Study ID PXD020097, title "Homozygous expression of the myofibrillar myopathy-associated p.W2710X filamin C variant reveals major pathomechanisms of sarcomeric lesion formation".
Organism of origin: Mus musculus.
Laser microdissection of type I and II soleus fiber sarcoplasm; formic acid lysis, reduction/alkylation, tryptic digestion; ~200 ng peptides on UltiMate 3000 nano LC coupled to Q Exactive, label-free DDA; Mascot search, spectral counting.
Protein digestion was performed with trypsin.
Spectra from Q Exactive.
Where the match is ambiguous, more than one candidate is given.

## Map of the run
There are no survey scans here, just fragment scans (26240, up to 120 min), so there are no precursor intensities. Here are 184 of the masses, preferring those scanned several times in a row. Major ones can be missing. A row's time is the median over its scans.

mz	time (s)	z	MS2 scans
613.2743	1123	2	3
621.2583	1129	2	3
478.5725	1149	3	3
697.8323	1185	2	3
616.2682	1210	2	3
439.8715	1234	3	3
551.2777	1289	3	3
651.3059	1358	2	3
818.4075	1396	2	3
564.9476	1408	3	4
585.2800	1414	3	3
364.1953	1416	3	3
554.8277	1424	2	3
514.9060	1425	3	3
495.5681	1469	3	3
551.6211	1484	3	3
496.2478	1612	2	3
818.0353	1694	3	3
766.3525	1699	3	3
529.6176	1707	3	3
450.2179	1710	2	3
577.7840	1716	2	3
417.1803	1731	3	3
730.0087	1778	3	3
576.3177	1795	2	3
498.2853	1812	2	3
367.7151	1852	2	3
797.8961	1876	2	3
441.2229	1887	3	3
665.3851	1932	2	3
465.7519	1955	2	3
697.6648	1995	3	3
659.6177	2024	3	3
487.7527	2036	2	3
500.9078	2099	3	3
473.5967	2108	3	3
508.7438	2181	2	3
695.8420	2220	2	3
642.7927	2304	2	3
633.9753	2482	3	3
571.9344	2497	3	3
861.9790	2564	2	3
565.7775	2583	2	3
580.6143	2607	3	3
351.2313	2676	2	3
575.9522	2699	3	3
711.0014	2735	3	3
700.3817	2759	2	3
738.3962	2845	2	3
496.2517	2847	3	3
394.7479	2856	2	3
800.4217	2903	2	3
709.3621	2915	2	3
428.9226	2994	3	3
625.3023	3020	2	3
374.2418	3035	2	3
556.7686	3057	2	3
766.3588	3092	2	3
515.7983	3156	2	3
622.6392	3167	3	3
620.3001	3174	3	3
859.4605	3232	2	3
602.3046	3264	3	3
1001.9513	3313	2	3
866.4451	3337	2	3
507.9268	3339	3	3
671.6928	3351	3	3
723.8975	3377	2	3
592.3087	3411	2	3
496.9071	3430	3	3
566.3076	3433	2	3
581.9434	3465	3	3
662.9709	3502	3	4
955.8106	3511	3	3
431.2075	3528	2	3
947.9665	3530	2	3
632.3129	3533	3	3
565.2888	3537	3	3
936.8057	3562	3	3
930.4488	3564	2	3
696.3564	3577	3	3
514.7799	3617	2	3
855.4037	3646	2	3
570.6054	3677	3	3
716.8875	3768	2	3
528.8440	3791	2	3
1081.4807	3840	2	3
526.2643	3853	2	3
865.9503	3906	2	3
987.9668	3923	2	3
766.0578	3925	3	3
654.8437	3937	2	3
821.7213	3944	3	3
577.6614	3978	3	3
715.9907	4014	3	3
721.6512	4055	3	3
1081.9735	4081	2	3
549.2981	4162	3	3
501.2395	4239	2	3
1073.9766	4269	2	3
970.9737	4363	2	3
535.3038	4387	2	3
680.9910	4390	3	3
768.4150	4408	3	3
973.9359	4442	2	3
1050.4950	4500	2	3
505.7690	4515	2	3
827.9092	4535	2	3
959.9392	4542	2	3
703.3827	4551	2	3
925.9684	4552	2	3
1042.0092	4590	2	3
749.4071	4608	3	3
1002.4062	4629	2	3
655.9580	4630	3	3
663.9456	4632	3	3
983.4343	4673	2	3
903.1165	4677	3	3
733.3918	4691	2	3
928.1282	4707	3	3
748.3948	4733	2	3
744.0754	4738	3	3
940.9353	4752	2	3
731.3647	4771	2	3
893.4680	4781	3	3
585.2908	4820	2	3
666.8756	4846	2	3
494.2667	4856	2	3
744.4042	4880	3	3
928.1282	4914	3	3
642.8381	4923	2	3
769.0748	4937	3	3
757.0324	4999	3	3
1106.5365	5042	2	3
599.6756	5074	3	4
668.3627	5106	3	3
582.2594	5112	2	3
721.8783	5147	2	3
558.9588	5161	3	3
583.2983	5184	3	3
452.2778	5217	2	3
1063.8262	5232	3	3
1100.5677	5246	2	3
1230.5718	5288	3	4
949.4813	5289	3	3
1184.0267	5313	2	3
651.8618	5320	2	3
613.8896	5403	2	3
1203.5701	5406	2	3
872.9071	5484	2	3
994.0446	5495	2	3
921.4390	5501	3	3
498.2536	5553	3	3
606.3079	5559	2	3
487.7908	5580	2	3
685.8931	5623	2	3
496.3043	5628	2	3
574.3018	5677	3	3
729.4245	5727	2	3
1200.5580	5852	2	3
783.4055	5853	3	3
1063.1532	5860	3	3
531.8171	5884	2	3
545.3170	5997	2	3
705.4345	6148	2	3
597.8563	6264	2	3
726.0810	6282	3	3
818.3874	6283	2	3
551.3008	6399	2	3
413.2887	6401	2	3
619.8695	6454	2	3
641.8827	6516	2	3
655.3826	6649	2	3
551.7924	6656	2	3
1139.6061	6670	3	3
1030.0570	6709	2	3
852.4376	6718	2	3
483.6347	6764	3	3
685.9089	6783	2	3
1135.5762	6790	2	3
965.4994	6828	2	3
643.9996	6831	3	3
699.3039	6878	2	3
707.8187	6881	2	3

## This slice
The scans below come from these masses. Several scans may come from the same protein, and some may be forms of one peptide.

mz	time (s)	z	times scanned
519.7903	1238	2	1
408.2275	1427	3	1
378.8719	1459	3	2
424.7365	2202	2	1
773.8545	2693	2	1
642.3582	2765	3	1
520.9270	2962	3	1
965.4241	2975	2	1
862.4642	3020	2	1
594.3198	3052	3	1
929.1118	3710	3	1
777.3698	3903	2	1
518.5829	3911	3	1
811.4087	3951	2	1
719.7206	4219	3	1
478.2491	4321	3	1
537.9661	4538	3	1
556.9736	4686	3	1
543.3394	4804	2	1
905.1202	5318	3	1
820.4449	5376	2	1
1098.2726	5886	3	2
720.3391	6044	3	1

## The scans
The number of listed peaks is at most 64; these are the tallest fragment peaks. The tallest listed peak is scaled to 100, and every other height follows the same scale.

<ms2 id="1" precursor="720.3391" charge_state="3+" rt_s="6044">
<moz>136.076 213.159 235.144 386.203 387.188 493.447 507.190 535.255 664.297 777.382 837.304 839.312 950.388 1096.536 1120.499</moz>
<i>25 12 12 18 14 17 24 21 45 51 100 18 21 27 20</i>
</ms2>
Fragment assignments: 535.255: y4; 664.297: y5 +E; 777.382: y6 +L; 1096.536: y9 +GYV; 507.190: b4; 837.304: b8; 950.388: b9 +I; 1120.499: b11 +IG; 386.203: y3-H2O; 387.188: y3-NH3; 213.159: internal VL; 136.076: Y immonium
Call: PMYDGGTDIIGYVLEMQEK
ID confidence: probable
Next best: n/a
Protein: Titin (Ttn, A2ASS6)

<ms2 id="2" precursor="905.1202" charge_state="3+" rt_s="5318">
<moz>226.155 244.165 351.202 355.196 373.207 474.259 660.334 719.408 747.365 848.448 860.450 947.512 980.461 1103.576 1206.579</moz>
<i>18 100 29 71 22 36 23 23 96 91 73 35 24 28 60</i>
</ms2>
Fragment assignments: 244.165: y2 +PK; 373.207: y3 +E; 474.259: y4 +T; 660.334: y5 +W; 747.365: y6 +S; 860.450: y7 +L; 1206.579: y10 +SC[Carbamidomethyl]V; 351.202: b4; 719.408: b8; 848.448: b9 +E; 947.512: b10 +V; 226.155: y2-H2O; 355.196: y3-H2O; 1103.576: b12-H2O
Call: PGPVTGPIEVSSVSAESC[Carbamidomethyl]VLSWTEPK
ID confidence: probable
Next best: n/a
Protein: Titin (Ttn, A2ASS6)

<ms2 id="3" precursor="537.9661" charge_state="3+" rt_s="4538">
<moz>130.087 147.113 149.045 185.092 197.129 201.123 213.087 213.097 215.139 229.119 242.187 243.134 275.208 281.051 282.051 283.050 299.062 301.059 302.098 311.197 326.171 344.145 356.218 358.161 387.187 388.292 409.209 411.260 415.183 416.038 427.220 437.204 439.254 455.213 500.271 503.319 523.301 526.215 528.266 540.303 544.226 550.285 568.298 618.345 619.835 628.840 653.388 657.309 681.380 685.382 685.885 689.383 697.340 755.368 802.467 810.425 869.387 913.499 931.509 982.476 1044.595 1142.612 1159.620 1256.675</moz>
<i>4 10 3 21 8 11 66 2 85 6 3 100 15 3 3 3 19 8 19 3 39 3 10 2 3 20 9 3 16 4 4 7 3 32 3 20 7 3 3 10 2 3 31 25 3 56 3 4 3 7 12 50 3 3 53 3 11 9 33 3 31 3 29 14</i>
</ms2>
Fragment assignments: 147.113: y1 +K; 275.208: y2 +K; 388.292: y3 +L; 503.319: y4 +D; 618.345: y5 +D; 689.383: y6 +A; 802.467: y7 +L; 931.509: y8 +E; 1044.595: y9 +L; 1159.620: y10 +D; 1256.675: y11 +P; 628.840: y11^2; 685.382: y12^2 +I; 500.271: y13^3 +E; 243.134: b2 +LE; 356.218: b3 +I; 568.298: b5 +PD; 681.380: b6 +L; 810.425: b7 +E; 130.087: y1-NH3; 913.499: y8-H2O; 619.835: y11-H2O^2; 550.285: b5-H2O; 215.139: a2; 540.303: a5; 653.388: a6; 185.092: internal PD-CO; 201.123: internal DL-CO; 213.087: internal PD; 229.119: internal DL; 242.187: internal LK; 302.098: internal ADD; 326.171: internal IPD; 344.145: internal DDL; 358.161: internal DLE; 415.183: internal LADD; 439.254: internal IPDL; 455.213: internal EIPD
Call: LEIPDLELADDLKK
ID confidence: confident
Next best: n/a
Protein: Titin (Ttn, A2ASS6)

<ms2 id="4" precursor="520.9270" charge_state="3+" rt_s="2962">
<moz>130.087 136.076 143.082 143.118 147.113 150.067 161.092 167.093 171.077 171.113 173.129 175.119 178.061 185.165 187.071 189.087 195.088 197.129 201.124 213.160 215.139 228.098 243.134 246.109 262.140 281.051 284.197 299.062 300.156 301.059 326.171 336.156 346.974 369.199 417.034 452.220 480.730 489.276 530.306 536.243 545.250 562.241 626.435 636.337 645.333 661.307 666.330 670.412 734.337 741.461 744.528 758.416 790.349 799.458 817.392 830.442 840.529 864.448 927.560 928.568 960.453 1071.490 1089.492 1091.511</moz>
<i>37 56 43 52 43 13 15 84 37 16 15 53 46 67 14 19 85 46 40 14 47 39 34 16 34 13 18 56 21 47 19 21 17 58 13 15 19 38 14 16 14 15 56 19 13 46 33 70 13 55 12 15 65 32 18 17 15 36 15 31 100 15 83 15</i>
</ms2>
Fragment assignments: 175.119: y1 +R; 369.199: y2 +H[Carbamidomethyl]; 661.307: y4 +YE; 790.349: y5 +E; 452.220: y6^2 +L; 960.453: y7 +G; 480.730: y7^2; 1089.492: y8 +E; 545.250: y8^2; 189.087: b2 +ST; 246.109: b3 +G; 1071.490: y8-H2O; 536.243: y8-H2O^2; 171.077: b2-H2O; 228.098: b3-H2O; 161.092: a2; 284.197: internal GLI; 300.156: internal IEG; 136.076: Y immonium
Call: STGLIEGLEYEH[Carbamidomethyl]R
ID confidence: likely
Next best: n/a
Protein: Titin (Ttn, A2ASS6), if the peptide is right

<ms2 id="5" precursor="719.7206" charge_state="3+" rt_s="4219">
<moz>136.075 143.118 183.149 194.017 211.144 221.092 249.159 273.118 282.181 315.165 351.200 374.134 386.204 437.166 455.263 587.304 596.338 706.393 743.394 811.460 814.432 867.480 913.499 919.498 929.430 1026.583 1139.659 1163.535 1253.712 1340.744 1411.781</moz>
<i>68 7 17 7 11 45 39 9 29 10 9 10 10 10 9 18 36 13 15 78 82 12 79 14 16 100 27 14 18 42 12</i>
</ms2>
Fragment assignments: 587.304: y4; 743.394: y5 +K[Formyl]; 814.432: y6 +A; 913.499: y7 +V; 1026.583: y8 +I; 1139.659: y9 +I; 1253.712: y10 +N; 1340.744: y11 +S; 1411.781: y12 +A; 706.393: y12^2; 811.460: y14^2 +PL; 919.498: y16^2 +SE; 221.092: b2 +YG; 183.149: internal PL-CO; 211.144: internal PL; 273.118: internal ASN; 282.181: internal PLA; 315.165: internal SNI; 386.204: internal LASN; 596.338: internal PLASNI; 136.075: Y immonium
Call: YGVSEPLASNIIVAK[Formyl]HQFR
ID confidence: probable
Next best: n/a
Protein: Titin (Ttn, A2ASS6)

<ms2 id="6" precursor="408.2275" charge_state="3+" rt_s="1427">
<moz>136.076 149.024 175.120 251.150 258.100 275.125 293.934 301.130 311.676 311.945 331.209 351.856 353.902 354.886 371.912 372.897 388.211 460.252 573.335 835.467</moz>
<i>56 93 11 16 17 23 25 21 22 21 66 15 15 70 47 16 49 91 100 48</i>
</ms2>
Fragment assignments: 175.120: y1 +R; 331.209: y2 +K[Formyl]; 460.252: y3 +E; 573.335: y4 +I; 835.467: y6 +YV; 251.150: b2 +IH; 388.211: b3 +H; 275.125: internal HH; 301.130: internal HY; 136.076: Y immonium
Call: IHHYVIEK[Formyl]R
ID confidence: probable
Next best: n/a
Protein: Titin (Ttn, A2ASS6)

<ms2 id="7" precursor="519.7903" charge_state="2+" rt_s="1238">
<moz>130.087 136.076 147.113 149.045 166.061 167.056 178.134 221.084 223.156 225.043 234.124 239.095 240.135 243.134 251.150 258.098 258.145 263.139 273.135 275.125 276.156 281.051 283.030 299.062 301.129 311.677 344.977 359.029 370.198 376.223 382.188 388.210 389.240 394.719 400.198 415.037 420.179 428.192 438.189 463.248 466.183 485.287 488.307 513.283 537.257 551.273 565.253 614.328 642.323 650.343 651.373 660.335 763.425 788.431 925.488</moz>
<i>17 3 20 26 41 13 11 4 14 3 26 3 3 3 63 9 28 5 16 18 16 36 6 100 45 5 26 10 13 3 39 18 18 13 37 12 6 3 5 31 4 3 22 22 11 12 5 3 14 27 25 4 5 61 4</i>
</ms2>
Against scan 6, this peptide measures about 184.09 Da lighter. Shared peaks include scan 6's b2 and b3. Moved by the same mass: that scan's y2 to 147.113 (y1 here), y3 to 276.156 (y2 here), y4 to 389.240 (y3 here), y6 to 651.373 (y5 here).
Fragment assignments: 147.113: y1 +K; 276.156: y2 +E; 389.240: y3 +I; 488.307: y4 +V; 651.373: y5 +Y; 788.431: y6 +H; 394.719: y6^2; 925.488: y7 +H; 463.248: y7^2; 251.150: b2 +IH; 388.210: b3 +H; 551.273: b4 +Y; 650.343: b5 +V; 763.425: b6 +I; 130.087: y1-NH3; 258.145: y2-H2O; 370.198: b3-H2O; 223.156: a2; 243.134: internal IE; 263.139: internal YV; 273.135: internal HY-CO; 275.125: internal HH; 301.129: internal HY; 376.223: internal YVI; 400.198: internal HYV; 438.189: internal HHY; 513.283: internal HYVI; 537.257: internal HHYV; 136.076: Y immonium
Call: IHHYVIEK
ID confidence: confident
Next best: n/a
Protein: Titin (Ttn, A2ASS6)

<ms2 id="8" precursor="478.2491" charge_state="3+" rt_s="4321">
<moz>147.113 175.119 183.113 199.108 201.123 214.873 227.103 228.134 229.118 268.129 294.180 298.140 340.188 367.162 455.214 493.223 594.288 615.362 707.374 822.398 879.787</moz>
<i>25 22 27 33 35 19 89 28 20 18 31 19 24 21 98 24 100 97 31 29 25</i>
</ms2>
Fragment assignments: 147.113: y1 +K; 294.180: y2 +F; 594.288: y5 +DAN; 707.374: y6 +I; 822.398: y7 +D; 201.123: b2 +LS; 183.113: b2-H2O; 298.140: internal APE; 340.188: internal PEL; 455.214: internal PELD
Call: LSAPELDIDANFK
ID confidence: confident
Next best: n/a
Protein: Titin (Ttn, A2ASS6)

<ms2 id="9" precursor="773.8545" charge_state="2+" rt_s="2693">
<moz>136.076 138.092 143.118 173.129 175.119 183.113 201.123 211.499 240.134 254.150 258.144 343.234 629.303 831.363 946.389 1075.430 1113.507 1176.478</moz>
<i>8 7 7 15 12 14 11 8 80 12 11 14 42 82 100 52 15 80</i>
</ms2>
Fragment assignments: 175.119: y1 +R; 629.303: y4 +YQY; 831.363: y6 +SD; 946.389: y7 +N[Deamidated]; 1075.430: y8 +E; 1176.478: y9 +T; 201.123: b2 +VT; 258.144: b3 +G; 183.113: b2-H2O; 240.134: b3-H2O; 173.129: a2; 136.076: Y immonium
Call: VTGLTEN[Deamidated]SDYQYR
ID confidence: confident
Next best: n/a
Protein: Titin (Ttn, A2ASS6)

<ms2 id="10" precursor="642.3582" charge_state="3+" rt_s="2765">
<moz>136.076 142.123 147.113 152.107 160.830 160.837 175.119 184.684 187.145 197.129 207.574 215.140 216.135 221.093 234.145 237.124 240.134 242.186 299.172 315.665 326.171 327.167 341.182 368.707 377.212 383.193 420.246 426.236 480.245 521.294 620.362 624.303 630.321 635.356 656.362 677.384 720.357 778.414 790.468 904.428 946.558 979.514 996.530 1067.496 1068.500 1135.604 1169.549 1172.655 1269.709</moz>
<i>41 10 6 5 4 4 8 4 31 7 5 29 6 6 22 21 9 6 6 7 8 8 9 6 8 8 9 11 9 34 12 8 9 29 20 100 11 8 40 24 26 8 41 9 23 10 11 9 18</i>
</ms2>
Fragment assignments: 147.113: y1 +K; 234.145: y2 +S; 420.246: y4 +SV; 521.294: y5 +T; 620.362: y6 +V; 677.384: y7 +G; 790.468: y8 +L; 946.558: y9 +K[Formyl]; 1172.655: y11 +PE; 1269.709: y12 +P; 635.356: y12^2; 215.140: b2 +IT; 656.362: b6; 377.212: b7^2 +P; 979.514: b9 +PE; 1135.604: b10 +K[Formyl]; 216.135: y2-H2O; 197.129: b2-H2O; 326.171: b3-H2O; 187.145: a2; 383.193: internal PEK[Formyl]; 480.245: internal PPEK[Formyl]
Call: ITEKPSPPEK[Formyl]LGVTSVSK
ID confidence: probable
Next best: n/a
Protein: Titin (Ttn, A2ASS6)

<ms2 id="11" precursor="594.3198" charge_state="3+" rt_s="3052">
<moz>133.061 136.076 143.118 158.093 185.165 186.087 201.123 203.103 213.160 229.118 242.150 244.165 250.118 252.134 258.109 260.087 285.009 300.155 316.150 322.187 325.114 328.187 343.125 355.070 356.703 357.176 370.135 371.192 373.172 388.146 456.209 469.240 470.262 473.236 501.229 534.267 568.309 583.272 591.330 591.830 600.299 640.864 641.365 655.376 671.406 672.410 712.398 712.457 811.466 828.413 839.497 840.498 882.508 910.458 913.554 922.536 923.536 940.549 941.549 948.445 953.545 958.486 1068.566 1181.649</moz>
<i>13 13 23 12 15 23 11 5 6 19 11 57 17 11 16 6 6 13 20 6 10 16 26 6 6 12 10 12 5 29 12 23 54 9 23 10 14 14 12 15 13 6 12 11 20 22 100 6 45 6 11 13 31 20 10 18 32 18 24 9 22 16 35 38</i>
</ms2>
Fragment assignments: 244.165: y2 +PK; 470.262: y4 +PE; 655.376: y6 +GK; 712.398: y7 +G; 356.703: y7^2; 811.466: y8 +V; 882.508: y9 +A; 953.545: y10 +A; 1068.566: y11 +D; 1181.649: y12 +L; 591.330: y12^2; 640.864: y13^2 +V; 186.087: b2 +[Carbamidomethyl]-AG; 388.146: b4 +SD; 501.229: b5 +L; 600.299: b6 +V; 828.413: b8 +LD; 370.135: b4-H2O; 158.093: a2; 473.236: a5; 185.165: internal LV-CO; 201.123: internal DL-CO; 213.160: internal LV; 229.118: internal DL; 242.150: internal AAV; 258.109: internal DAA; 260.087: internal GSD; 300.155: internal LDA; 316.150: internal SDL; 328.187: internal DLV; 357.176: internal DAAV; 371.192: internal LDAA; 373.172: internal GSDL; 591.830: y12^2+i
Call: [Carbamidomethyl]-AGSDLVLDAAVGGKPEPK
ID confidence: likely
Next best: n/a
Protein: Titin (Ttn, A2ASS6), if the peptide is right

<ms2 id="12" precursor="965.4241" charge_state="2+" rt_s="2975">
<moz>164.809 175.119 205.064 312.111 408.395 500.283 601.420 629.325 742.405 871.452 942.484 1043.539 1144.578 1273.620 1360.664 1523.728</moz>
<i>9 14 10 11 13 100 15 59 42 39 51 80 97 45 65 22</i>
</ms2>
Fragment assignments: 175.119: y1 +R; 500.283: y4 +PVE; 629.325: y5 +E; 742.405: y6 +I; 871.452: y7 +E; 942.484: y8 +A; 1043.539: y9 +T; 1144.578: y10 +T; 1273.620: y11 +E; 1360.664: y12 +S; 1523.728: y13 +Y; 205.064: b2 +GM[Oxidation]
Call: GM[Oxidation]SDYSETTAEIEPVER
ID confidence: confident
Next best: n/a
Protein: Titin (Ttn, A2ASS6)

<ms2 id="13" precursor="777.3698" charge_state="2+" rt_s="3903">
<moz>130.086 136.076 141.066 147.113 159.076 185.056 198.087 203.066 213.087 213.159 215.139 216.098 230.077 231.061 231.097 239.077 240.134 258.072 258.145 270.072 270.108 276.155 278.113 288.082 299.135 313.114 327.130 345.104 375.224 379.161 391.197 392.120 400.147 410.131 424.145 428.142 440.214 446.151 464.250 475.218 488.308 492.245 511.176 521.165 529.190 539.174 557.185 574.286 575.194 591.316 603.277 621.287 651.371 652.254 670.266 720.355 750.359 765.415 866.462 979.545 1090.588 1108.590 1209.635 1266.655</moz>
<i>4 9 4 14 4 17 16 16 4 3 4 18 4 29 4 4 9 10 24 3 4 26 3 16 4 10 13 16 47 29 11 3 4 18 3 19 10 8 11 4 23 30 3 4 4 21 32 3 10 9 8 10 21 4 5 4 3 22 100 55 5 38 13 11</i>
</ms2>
Fragment assignments: 147.113: y1 +K; 276.155: y2 +E; 375.224: y3 +V; 488.308: y4 +I; 651.371: y5 +Y; 765.415: y6 +N; 866.462: y7 +T; 979.545: y8 +I; 1108.590: y9 +E; 1209.635: y10 +T; 1266.655: y11 +G; 231.061: b2 +DD; 288.082: b3 +G; 345.104: b4 +G; 446.151: b5 +T; 575.194: b6 +E; 130.086: y1-NH3; 258.145: y2-H2O; 270.072: b3-H2O; 428.142: b5-H2O; 557.185: b6-H2O; 670.266: b7-H2O; 203.066: a2; 141.066: internal GT-H2O; 159.076: internal GT; 198.087: internal TN-H2O; 213.087: internal TE-H2O; 213.159: internal IV; 215.139: internal IT; 216.098: internal TN; 230.077: internal DGG; 231.097: internal TE; 278.113: internal NY; 379.161: internal TNY; 391.197: internal NYI; 492.245: internal ITNY; 136.076: Y immonium
Call: DDGGTEITNYIVEK
ID confidence: confident
Next best: n/a
Protein: Titin (Ttn, A2ASS6)

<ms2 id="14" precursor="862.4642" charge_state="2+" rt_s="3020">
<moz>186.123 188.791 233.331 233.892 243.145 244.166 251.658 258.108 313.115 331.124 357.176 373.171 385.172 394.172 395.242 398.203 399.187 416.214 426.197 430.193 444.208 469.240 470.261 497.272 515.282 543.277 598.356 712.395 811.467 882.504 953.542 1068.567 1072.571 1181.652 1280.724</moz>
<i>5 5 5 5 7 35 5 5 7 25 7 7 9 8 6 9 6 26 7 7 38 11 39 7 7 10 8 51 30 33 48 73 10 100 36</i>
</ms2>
Fragment assignments: 244.166: y2 +PK; 470.261: y4 +PE; 598.356: y5 +K; 712.395: y7 +GG; 811.467: y8 +V; 882.504: y9 +A; 953.542: y10 +A; 1068.567: y11 +D; 1181.652: y12 +L; 1280.724: y13 +V; 331.124: b4; 444.208: b5 +L; 543.277: b6 +V; 313.115: b4-H2O; 426.197: b5-H2O; 416.214: a5; 515.282: a6; 186.123: internal GK; 243.145: internal GGK; 258.108: internal DAA; 357.176: internal DAAV; 373.171: internal GSDL
Call: AGSDLVLDAAVGGKPEPK
ID confidence: confident
Next best: n/a
Protein: Titin (Ttn, A2ASS6)

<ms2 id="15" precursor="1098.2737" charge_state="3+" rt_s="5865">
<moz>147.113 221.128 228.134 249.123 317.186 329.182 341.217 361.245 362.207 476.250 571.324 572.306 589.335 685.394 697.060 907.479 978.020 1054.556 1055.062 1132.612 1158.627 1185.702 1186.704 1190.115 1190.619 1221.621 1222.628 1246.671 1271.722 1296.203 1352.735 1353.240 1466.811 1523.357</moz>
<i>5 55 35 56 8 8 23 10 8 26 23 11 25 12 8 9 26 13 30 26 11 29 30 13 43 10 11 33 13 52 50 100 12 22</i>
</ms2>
Fragment assignments: 147.113: y1 +K; 361.245: y3 +TL; 1221.621: y11; 1054.556: y21^2; 1132.612: y22^2 +R; 1190.115: y23^2 +D; 1246.671: y24^2 +L; 1296.203: y25^2 +V; 1352.735: y26^2 +I; 249.123: b2 +TF; 362.207: b3 +I; 476.250: b4 +N; 589.335: b5 +I; 1185.702: b10; 571.324: b5-H2O; 572.306: b5-NH3; 685.394: b6-NH3; 221.128: a2; 228.134: internal IN; 341.217: internal INI; 1055.062: y21^2+i; 1186.704: b10+i; 1222.628: y11+i; 1353.240: y26^2+i
Call: TFINIIVLDRPGPPTGPVAISDITEESVTLK
ID confidence: probable
Next best: n/a
Protein: Titin (Ttn, A2ASS6)

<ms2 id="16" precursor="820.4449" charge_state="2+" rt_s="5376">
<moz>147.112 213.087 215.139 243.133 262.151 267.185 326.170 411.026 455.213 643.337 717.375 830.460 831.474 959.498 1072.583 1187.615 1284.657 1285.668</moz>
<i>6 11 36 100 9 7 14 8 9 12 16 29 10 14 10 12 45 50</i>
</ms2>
Against scan 3, the neutral mass is about 28.00 Da heavier. Shared peaks include that scan's b2 and y1. Shifted by that mass: that scan's y6 to 717.375, y7 to 830.460, y8 to 959.498, y9 to 1072.583, y10 to 1187.615.
Fragment assignments: 147.112: y1 +K; 717.375: y6; 830.460: y7 +L; 959.498: y8 +E; 1072.583: y9 +L; 1187.615: y10 +D; 1284.657: y11 +P; 243.133: b2 +LE; 215.139: a2; 213.087: internal PD; 326.170: internal IPD; 455.213: internal EIPD; 1285.668: y11+i
Call: LEIPDLELADDLK[Formyl]K
ID confidence: probable
Next best: n/a
Protein: Titin (Ttn, A2ASS6)

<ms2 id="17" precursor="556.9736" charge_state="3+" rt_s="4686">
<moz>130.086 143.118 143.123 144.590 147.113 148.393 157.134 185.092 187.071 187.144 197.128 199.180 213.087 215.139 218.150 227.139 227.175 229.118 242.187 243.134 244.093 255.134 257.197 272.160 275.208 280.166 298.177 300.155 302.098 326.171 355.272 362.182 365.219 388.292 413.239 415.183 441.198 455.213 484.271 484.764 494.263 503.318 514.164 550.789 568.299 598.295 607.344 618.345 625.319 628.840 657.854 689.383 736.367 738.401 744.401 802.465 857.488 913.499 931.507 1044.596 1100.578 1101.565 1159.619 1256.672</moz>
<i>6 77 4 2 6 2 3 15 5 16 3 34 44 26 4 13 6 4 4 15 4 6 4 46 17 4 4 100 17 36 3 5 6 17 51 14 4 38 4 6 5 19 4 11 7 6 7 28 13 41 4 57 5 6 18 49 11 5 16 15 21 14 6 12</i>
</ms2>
Against scan 3, the neutral mass is about 57.02 Da heavier. Recurring here: that scan's y5, y6, y7, y8, y9, y10, y11 and y11^2. Shifted by that mass: scan 3's b2 to 300.155, b3 to 413.239, b5 to 625.319, b6 to 738.401.
Fragment assignments: 147.113: y1 +K; 275.208: y2 +K; 388.292: y3 +L; 503.318: y4 +D; 618.345: y5 +D; 689.383: y6 +A; 802.465: y7 +L; 931.507: y8 +E; 1044.596: y9 +L; 1159.619: y10 +D; 1256.672: y11 +P; 628.840: y11^2; 300.155: b2 +[Carbamidomethyl]-LE; 413.239: b3 +I; 625.319: b5 +PD; 738.401: b6 +L; 130.086: y1-NH3; 257.197: y2-H2O; 913.499: y8-H2O; 143.118: a1; 272.160: a2; 185.092: internal PD-CO; 187.071: internal AD; 213.087: internal PD; 215.139: internal EI-CO; 229.118: internal DL; 242.187: internal LK; 243.134: internal EI; 302.098: internal ADD; 326.171: internal IPD; 415.183: internal LADD; 455.213: internal EIPD; 568.299: internal PDLEL
Call: [Carbamidomethyl]-LEIPDLELADDLKK
ID confidence: likely
Next best: n/a
Protein: Titin (Ttn, A2ASS6), if the peptide is right

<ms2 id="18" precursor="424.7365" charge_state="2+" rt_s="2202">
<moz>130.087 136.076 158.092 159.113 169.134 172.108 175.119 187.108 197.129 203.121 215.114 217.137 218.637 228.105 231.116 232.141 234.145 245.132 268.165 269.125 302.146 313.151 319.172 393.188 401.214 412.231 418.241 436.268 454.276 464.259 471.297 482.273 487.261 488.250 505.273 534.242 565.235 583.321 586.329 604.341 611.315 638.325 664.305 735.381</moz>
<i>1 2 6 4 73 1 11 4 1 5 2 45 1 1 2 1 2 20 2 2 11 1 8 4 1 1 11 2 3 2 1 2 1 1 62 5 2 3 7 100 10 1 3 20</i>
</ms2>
Fragment assignments: 175.119: y1 +R; 232.141: y2 +G; 319.172: y3 +S; 418.241: y4 +V; 505.273: y5 +S; 604.341: y6 +V; 735.381: y7 +M; 245.132: b2 +LM; 158.092: y1-NH3; 215.114: y2-NH3; 302.146: y3-NH3; 401.214: y4-NH3; 487.261: y5-H2O; 488.250: y5-NH3; 586.329: y6-H2O; 217.137: a2; 159.113: internal VS-CO; 187.108: internal VS; 203.121: internal MV-CO; 231.116: internal MV
Call: LMVSVSGR
ID confidence: confident
Next best: n/a
Protein: Titin (Ttn, A2ASS6)

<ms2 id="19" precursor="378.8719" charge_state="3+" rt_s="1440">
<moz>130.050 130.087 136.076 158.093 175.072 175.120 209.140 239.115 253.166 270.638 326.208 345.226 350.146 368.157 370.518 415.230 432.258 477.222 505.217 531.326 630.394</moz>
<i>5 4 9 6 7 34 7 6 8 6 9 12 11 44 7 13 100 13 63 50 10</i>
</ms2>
Fragment assignments: 175.120: y1 +R; 345.226: y3 +GL; 432.258: y4 +S; 531.326: y5 +V; 630.394: y6 +V; 130.050: b1 +[Formyl]-T; 368.157: b3 +TH; 505.217: b4 +H; 158.093: y1-NH3; 415.230: y4-NH3; 350.146: b3-H2O; 477.222: a4; 239.115: internal TH
Call: [Formyl]-TTHHVVSGLR
ID confidence: probable
Next best: n/a
Protein: Titin (Ttn, A2ASS6)

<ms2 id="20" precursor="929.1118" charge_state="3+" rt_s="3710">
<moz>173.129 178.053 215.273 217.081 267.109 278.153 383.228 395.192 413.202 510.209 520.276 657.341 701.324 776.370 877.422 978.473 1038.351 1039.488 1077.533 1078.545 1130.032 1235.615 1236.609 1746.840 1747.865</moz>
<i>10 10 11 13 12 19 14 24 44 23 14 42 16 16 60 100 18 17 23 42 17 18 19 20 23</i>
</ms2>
Fragment assignments: 278.153: y2 +MK; 520.276: y4 +LE; 657.341: y5 +H; 877.422: y7 +GY; 978.473: y8 +T; 1077.533: y9 +V; 1746.840: y17; 217.081: b2 +ES; 1039.488: b9; 1235.615: b11 +PV; 413.202: b4-H2O; 267.109: internal HE; 510.209: internal GWHE; 1236.609: b11+i
Call: ESITVGWHEPVSNGGSAVTGYHLEMK
ID confidence: probable
Next best: n/a
Protein: Titin (Ttn, A2ASS6)

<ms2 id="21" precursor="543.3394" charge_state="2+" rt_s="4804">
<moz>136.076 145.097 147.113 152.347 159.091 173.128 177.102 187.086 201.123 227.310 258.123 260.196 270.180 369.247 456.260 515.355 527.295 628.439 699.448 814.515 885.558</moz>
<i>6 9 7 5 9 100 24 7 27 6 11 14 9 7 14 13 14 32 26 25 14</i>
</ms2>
Fragment assignments: 147.113: y1 +K; 260.196: y2 +L; 515.355: y4 +K[Formyl]V; 628.439: y5 +L; 814.515: y6 +W; 885.558: y7 +A; 201.123: b2 +SL; 173.128: a2; 258.123: internal AW; 270.180: internal LK[Formyl]; 369.247: internal LK[Formyl]V; 456.260: internal WLK[Formyl]; 527.295: internal AWLK[Formyl]; 159.091: W immonium
Call: SLAWLK[Formyl]VLK
ID confidence: probable
Next best: n/a
Protein: Titin (Ttn, A2ASS6)

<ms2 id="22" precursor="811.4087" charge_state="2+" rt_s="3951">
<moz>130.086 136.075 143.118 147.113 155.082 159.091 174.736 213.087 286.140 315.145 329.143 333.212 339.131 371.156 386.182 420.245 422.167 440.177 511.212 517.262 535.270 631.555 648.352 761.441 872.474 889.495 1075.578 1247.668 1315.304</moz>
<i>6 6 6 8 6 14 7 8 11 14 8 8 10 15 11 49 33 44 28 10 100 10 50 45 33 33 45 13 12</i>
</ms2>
Fragment assignments: 147.113: y1 +K; 333.212: y3 +SV; 420.245: y4 +S; 535.270: y5 +N[Deamidated]; 648.352: y6 +I; 761.441: y7 +L; 889.495: y8 +Q; 1075.578: y9 +W; 1247.668: y11 +TA; 130.086: y1-NH3; 517.262: y5-H2O; 872.474: y8-NH3; 315.145: internal WQ; 386.182: internal AWQ; 159.091: W immonium
Call: ESGTTAWQLIN[Deamidated]SSVK
ID confidence: confident
Next best: n/a
Protein: Titin (Ttn, A2ASS6)

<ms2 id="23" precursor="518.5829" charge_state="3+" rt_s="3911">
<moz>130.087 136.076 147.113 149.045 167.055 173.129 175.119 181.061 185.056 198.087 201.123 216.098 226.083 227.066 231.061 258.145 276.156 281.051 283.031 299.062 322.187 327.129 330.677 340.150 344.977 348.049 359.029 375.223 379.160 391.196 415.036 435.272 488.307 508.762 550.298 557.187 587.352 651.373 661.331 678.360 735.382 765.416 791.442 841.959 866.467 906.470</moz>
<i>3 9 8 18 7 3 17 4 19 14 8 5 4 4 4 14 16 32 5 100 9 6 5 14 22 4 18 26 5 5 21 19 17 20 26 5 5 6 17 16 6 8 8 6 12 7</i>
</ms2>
Same neutral mass as scan 13, in a different charge state and at about the same time. Shared peaks include scan 13's b2, y1, y2, y3, y4, y5, y6 and y7.
Fragment assignments: 147.113: y1 +K; 276.156: y2 +E; 375.223: y3 +V; 488.307: y4 +I; 651.373: y5 +Y; 765.416: y6 +N; 866.467: y7 +T; 231.061: b2 +DD; 130.087: y1-NH3; 258.145: y2-H2O; 557.187: b6-H2O; 198.087: internal GGT-H2O; 216.098: internal GGT; 379.160: internal TNY; 391.196: internal NYI; 136.076: Y immonium
Call: DDGGTEITNYIVEK
ID confidence: confident
Next best: n/a
Protein: Titin (Ttn, A2ASS6)
Apparently also in the isolation window: QDLQDLFR (2+), giving 175.119: y1; 322.187: y2; 435.272: y3; 550.298: y4; 678.360: y5; 791.442: y6; 906.470: y7

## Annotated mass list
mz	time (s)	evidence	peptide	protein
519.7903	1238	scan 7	IHHYVIEK	Ttn
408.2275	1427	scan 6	IHHYVIEK[Formyl]R	Ttn
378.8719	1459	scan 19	[Formyl]-TTHHVVSGLR	Ttn
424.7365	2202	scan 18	LMVSVSGR	Ttn
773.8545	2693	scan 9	VTGLTEN[Deamidated]SDYQYR	Ttn
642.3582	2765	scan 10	ITEKPSPPEK[Formyl]LGVTSVSK	Ttn
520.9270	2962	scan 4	STGLIEGLEYEH[Carbamidomethyl]R (uncertain)	Ttn, if the peptide is right
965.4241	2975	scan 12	GM[Oxidation]SDYSETTAEIEPVER	Ttn
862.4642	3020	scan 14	AGSDLVLDAAVGGKPEPK	Ttn
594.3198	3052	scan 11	[Carbamidomethyl]-AGSDLVLDAAVGGKPEPK (uncertain)	Ttn, if the peptide is right
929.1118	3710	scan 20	ESITVGWHEPVSNGGSAVTGYHLEMK	Ttn
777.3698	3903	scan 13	DDGGTEITNYIVEK	Ttn
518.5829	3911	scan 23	DDGGTEITNYIVEK	Ttn
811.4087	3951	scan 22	ESGTTAWQLIN[Deamidated]SSVK	Ttn
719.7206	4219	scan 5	YGVSEPLASNIIVAK[Formyl]HQFR	Ttn
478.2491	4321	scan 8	LSAPELDIDANFK	Ttn
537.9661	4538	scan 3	LEIPDLELADDLKK	Ttn
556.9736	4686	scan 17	[Carbamidomethyl]-LEIPDLELADDLKK (uncertain)	Ttn, if the peptide is right
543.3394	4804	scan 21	SLAWLK[Formyl]VLK	Ttn
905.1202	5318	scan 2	PGPVTGPIEVSSVSAESC[Carbamidomethyl]VLSWTEPK	Ttn
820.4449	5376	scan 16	LEIPDLELADDLK[Formyl]K	Ttn
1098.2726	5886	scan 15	TFINIIVLDRPGPPTGPVAISDITEESVTLK	Ttn
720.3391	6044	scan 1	PMYDGGTDIIGYVLEMQEK	Ttn

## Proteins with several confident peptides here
- Scans 1, 2, 3, 5, 6, 7, 8, 9, 10, 12, 13, 14, 15, 16, 18, 19, 20, 21, 22 and 23: 18 peptides of Titin (Ttn, A2ASS6). These scans cover residues 28160-28177, 28218-28227, 28349-28379, 28473-28498, 28898-28906, 28916-28928, 29526-29544, 30141-30153, 30269-30277, 30530-30569, 30571-30585, 30850-30867, 31154-31172, 31213-31243 and 31255-31262 of its 35213 residues. Scans 4, 11 and 17 may belong here too.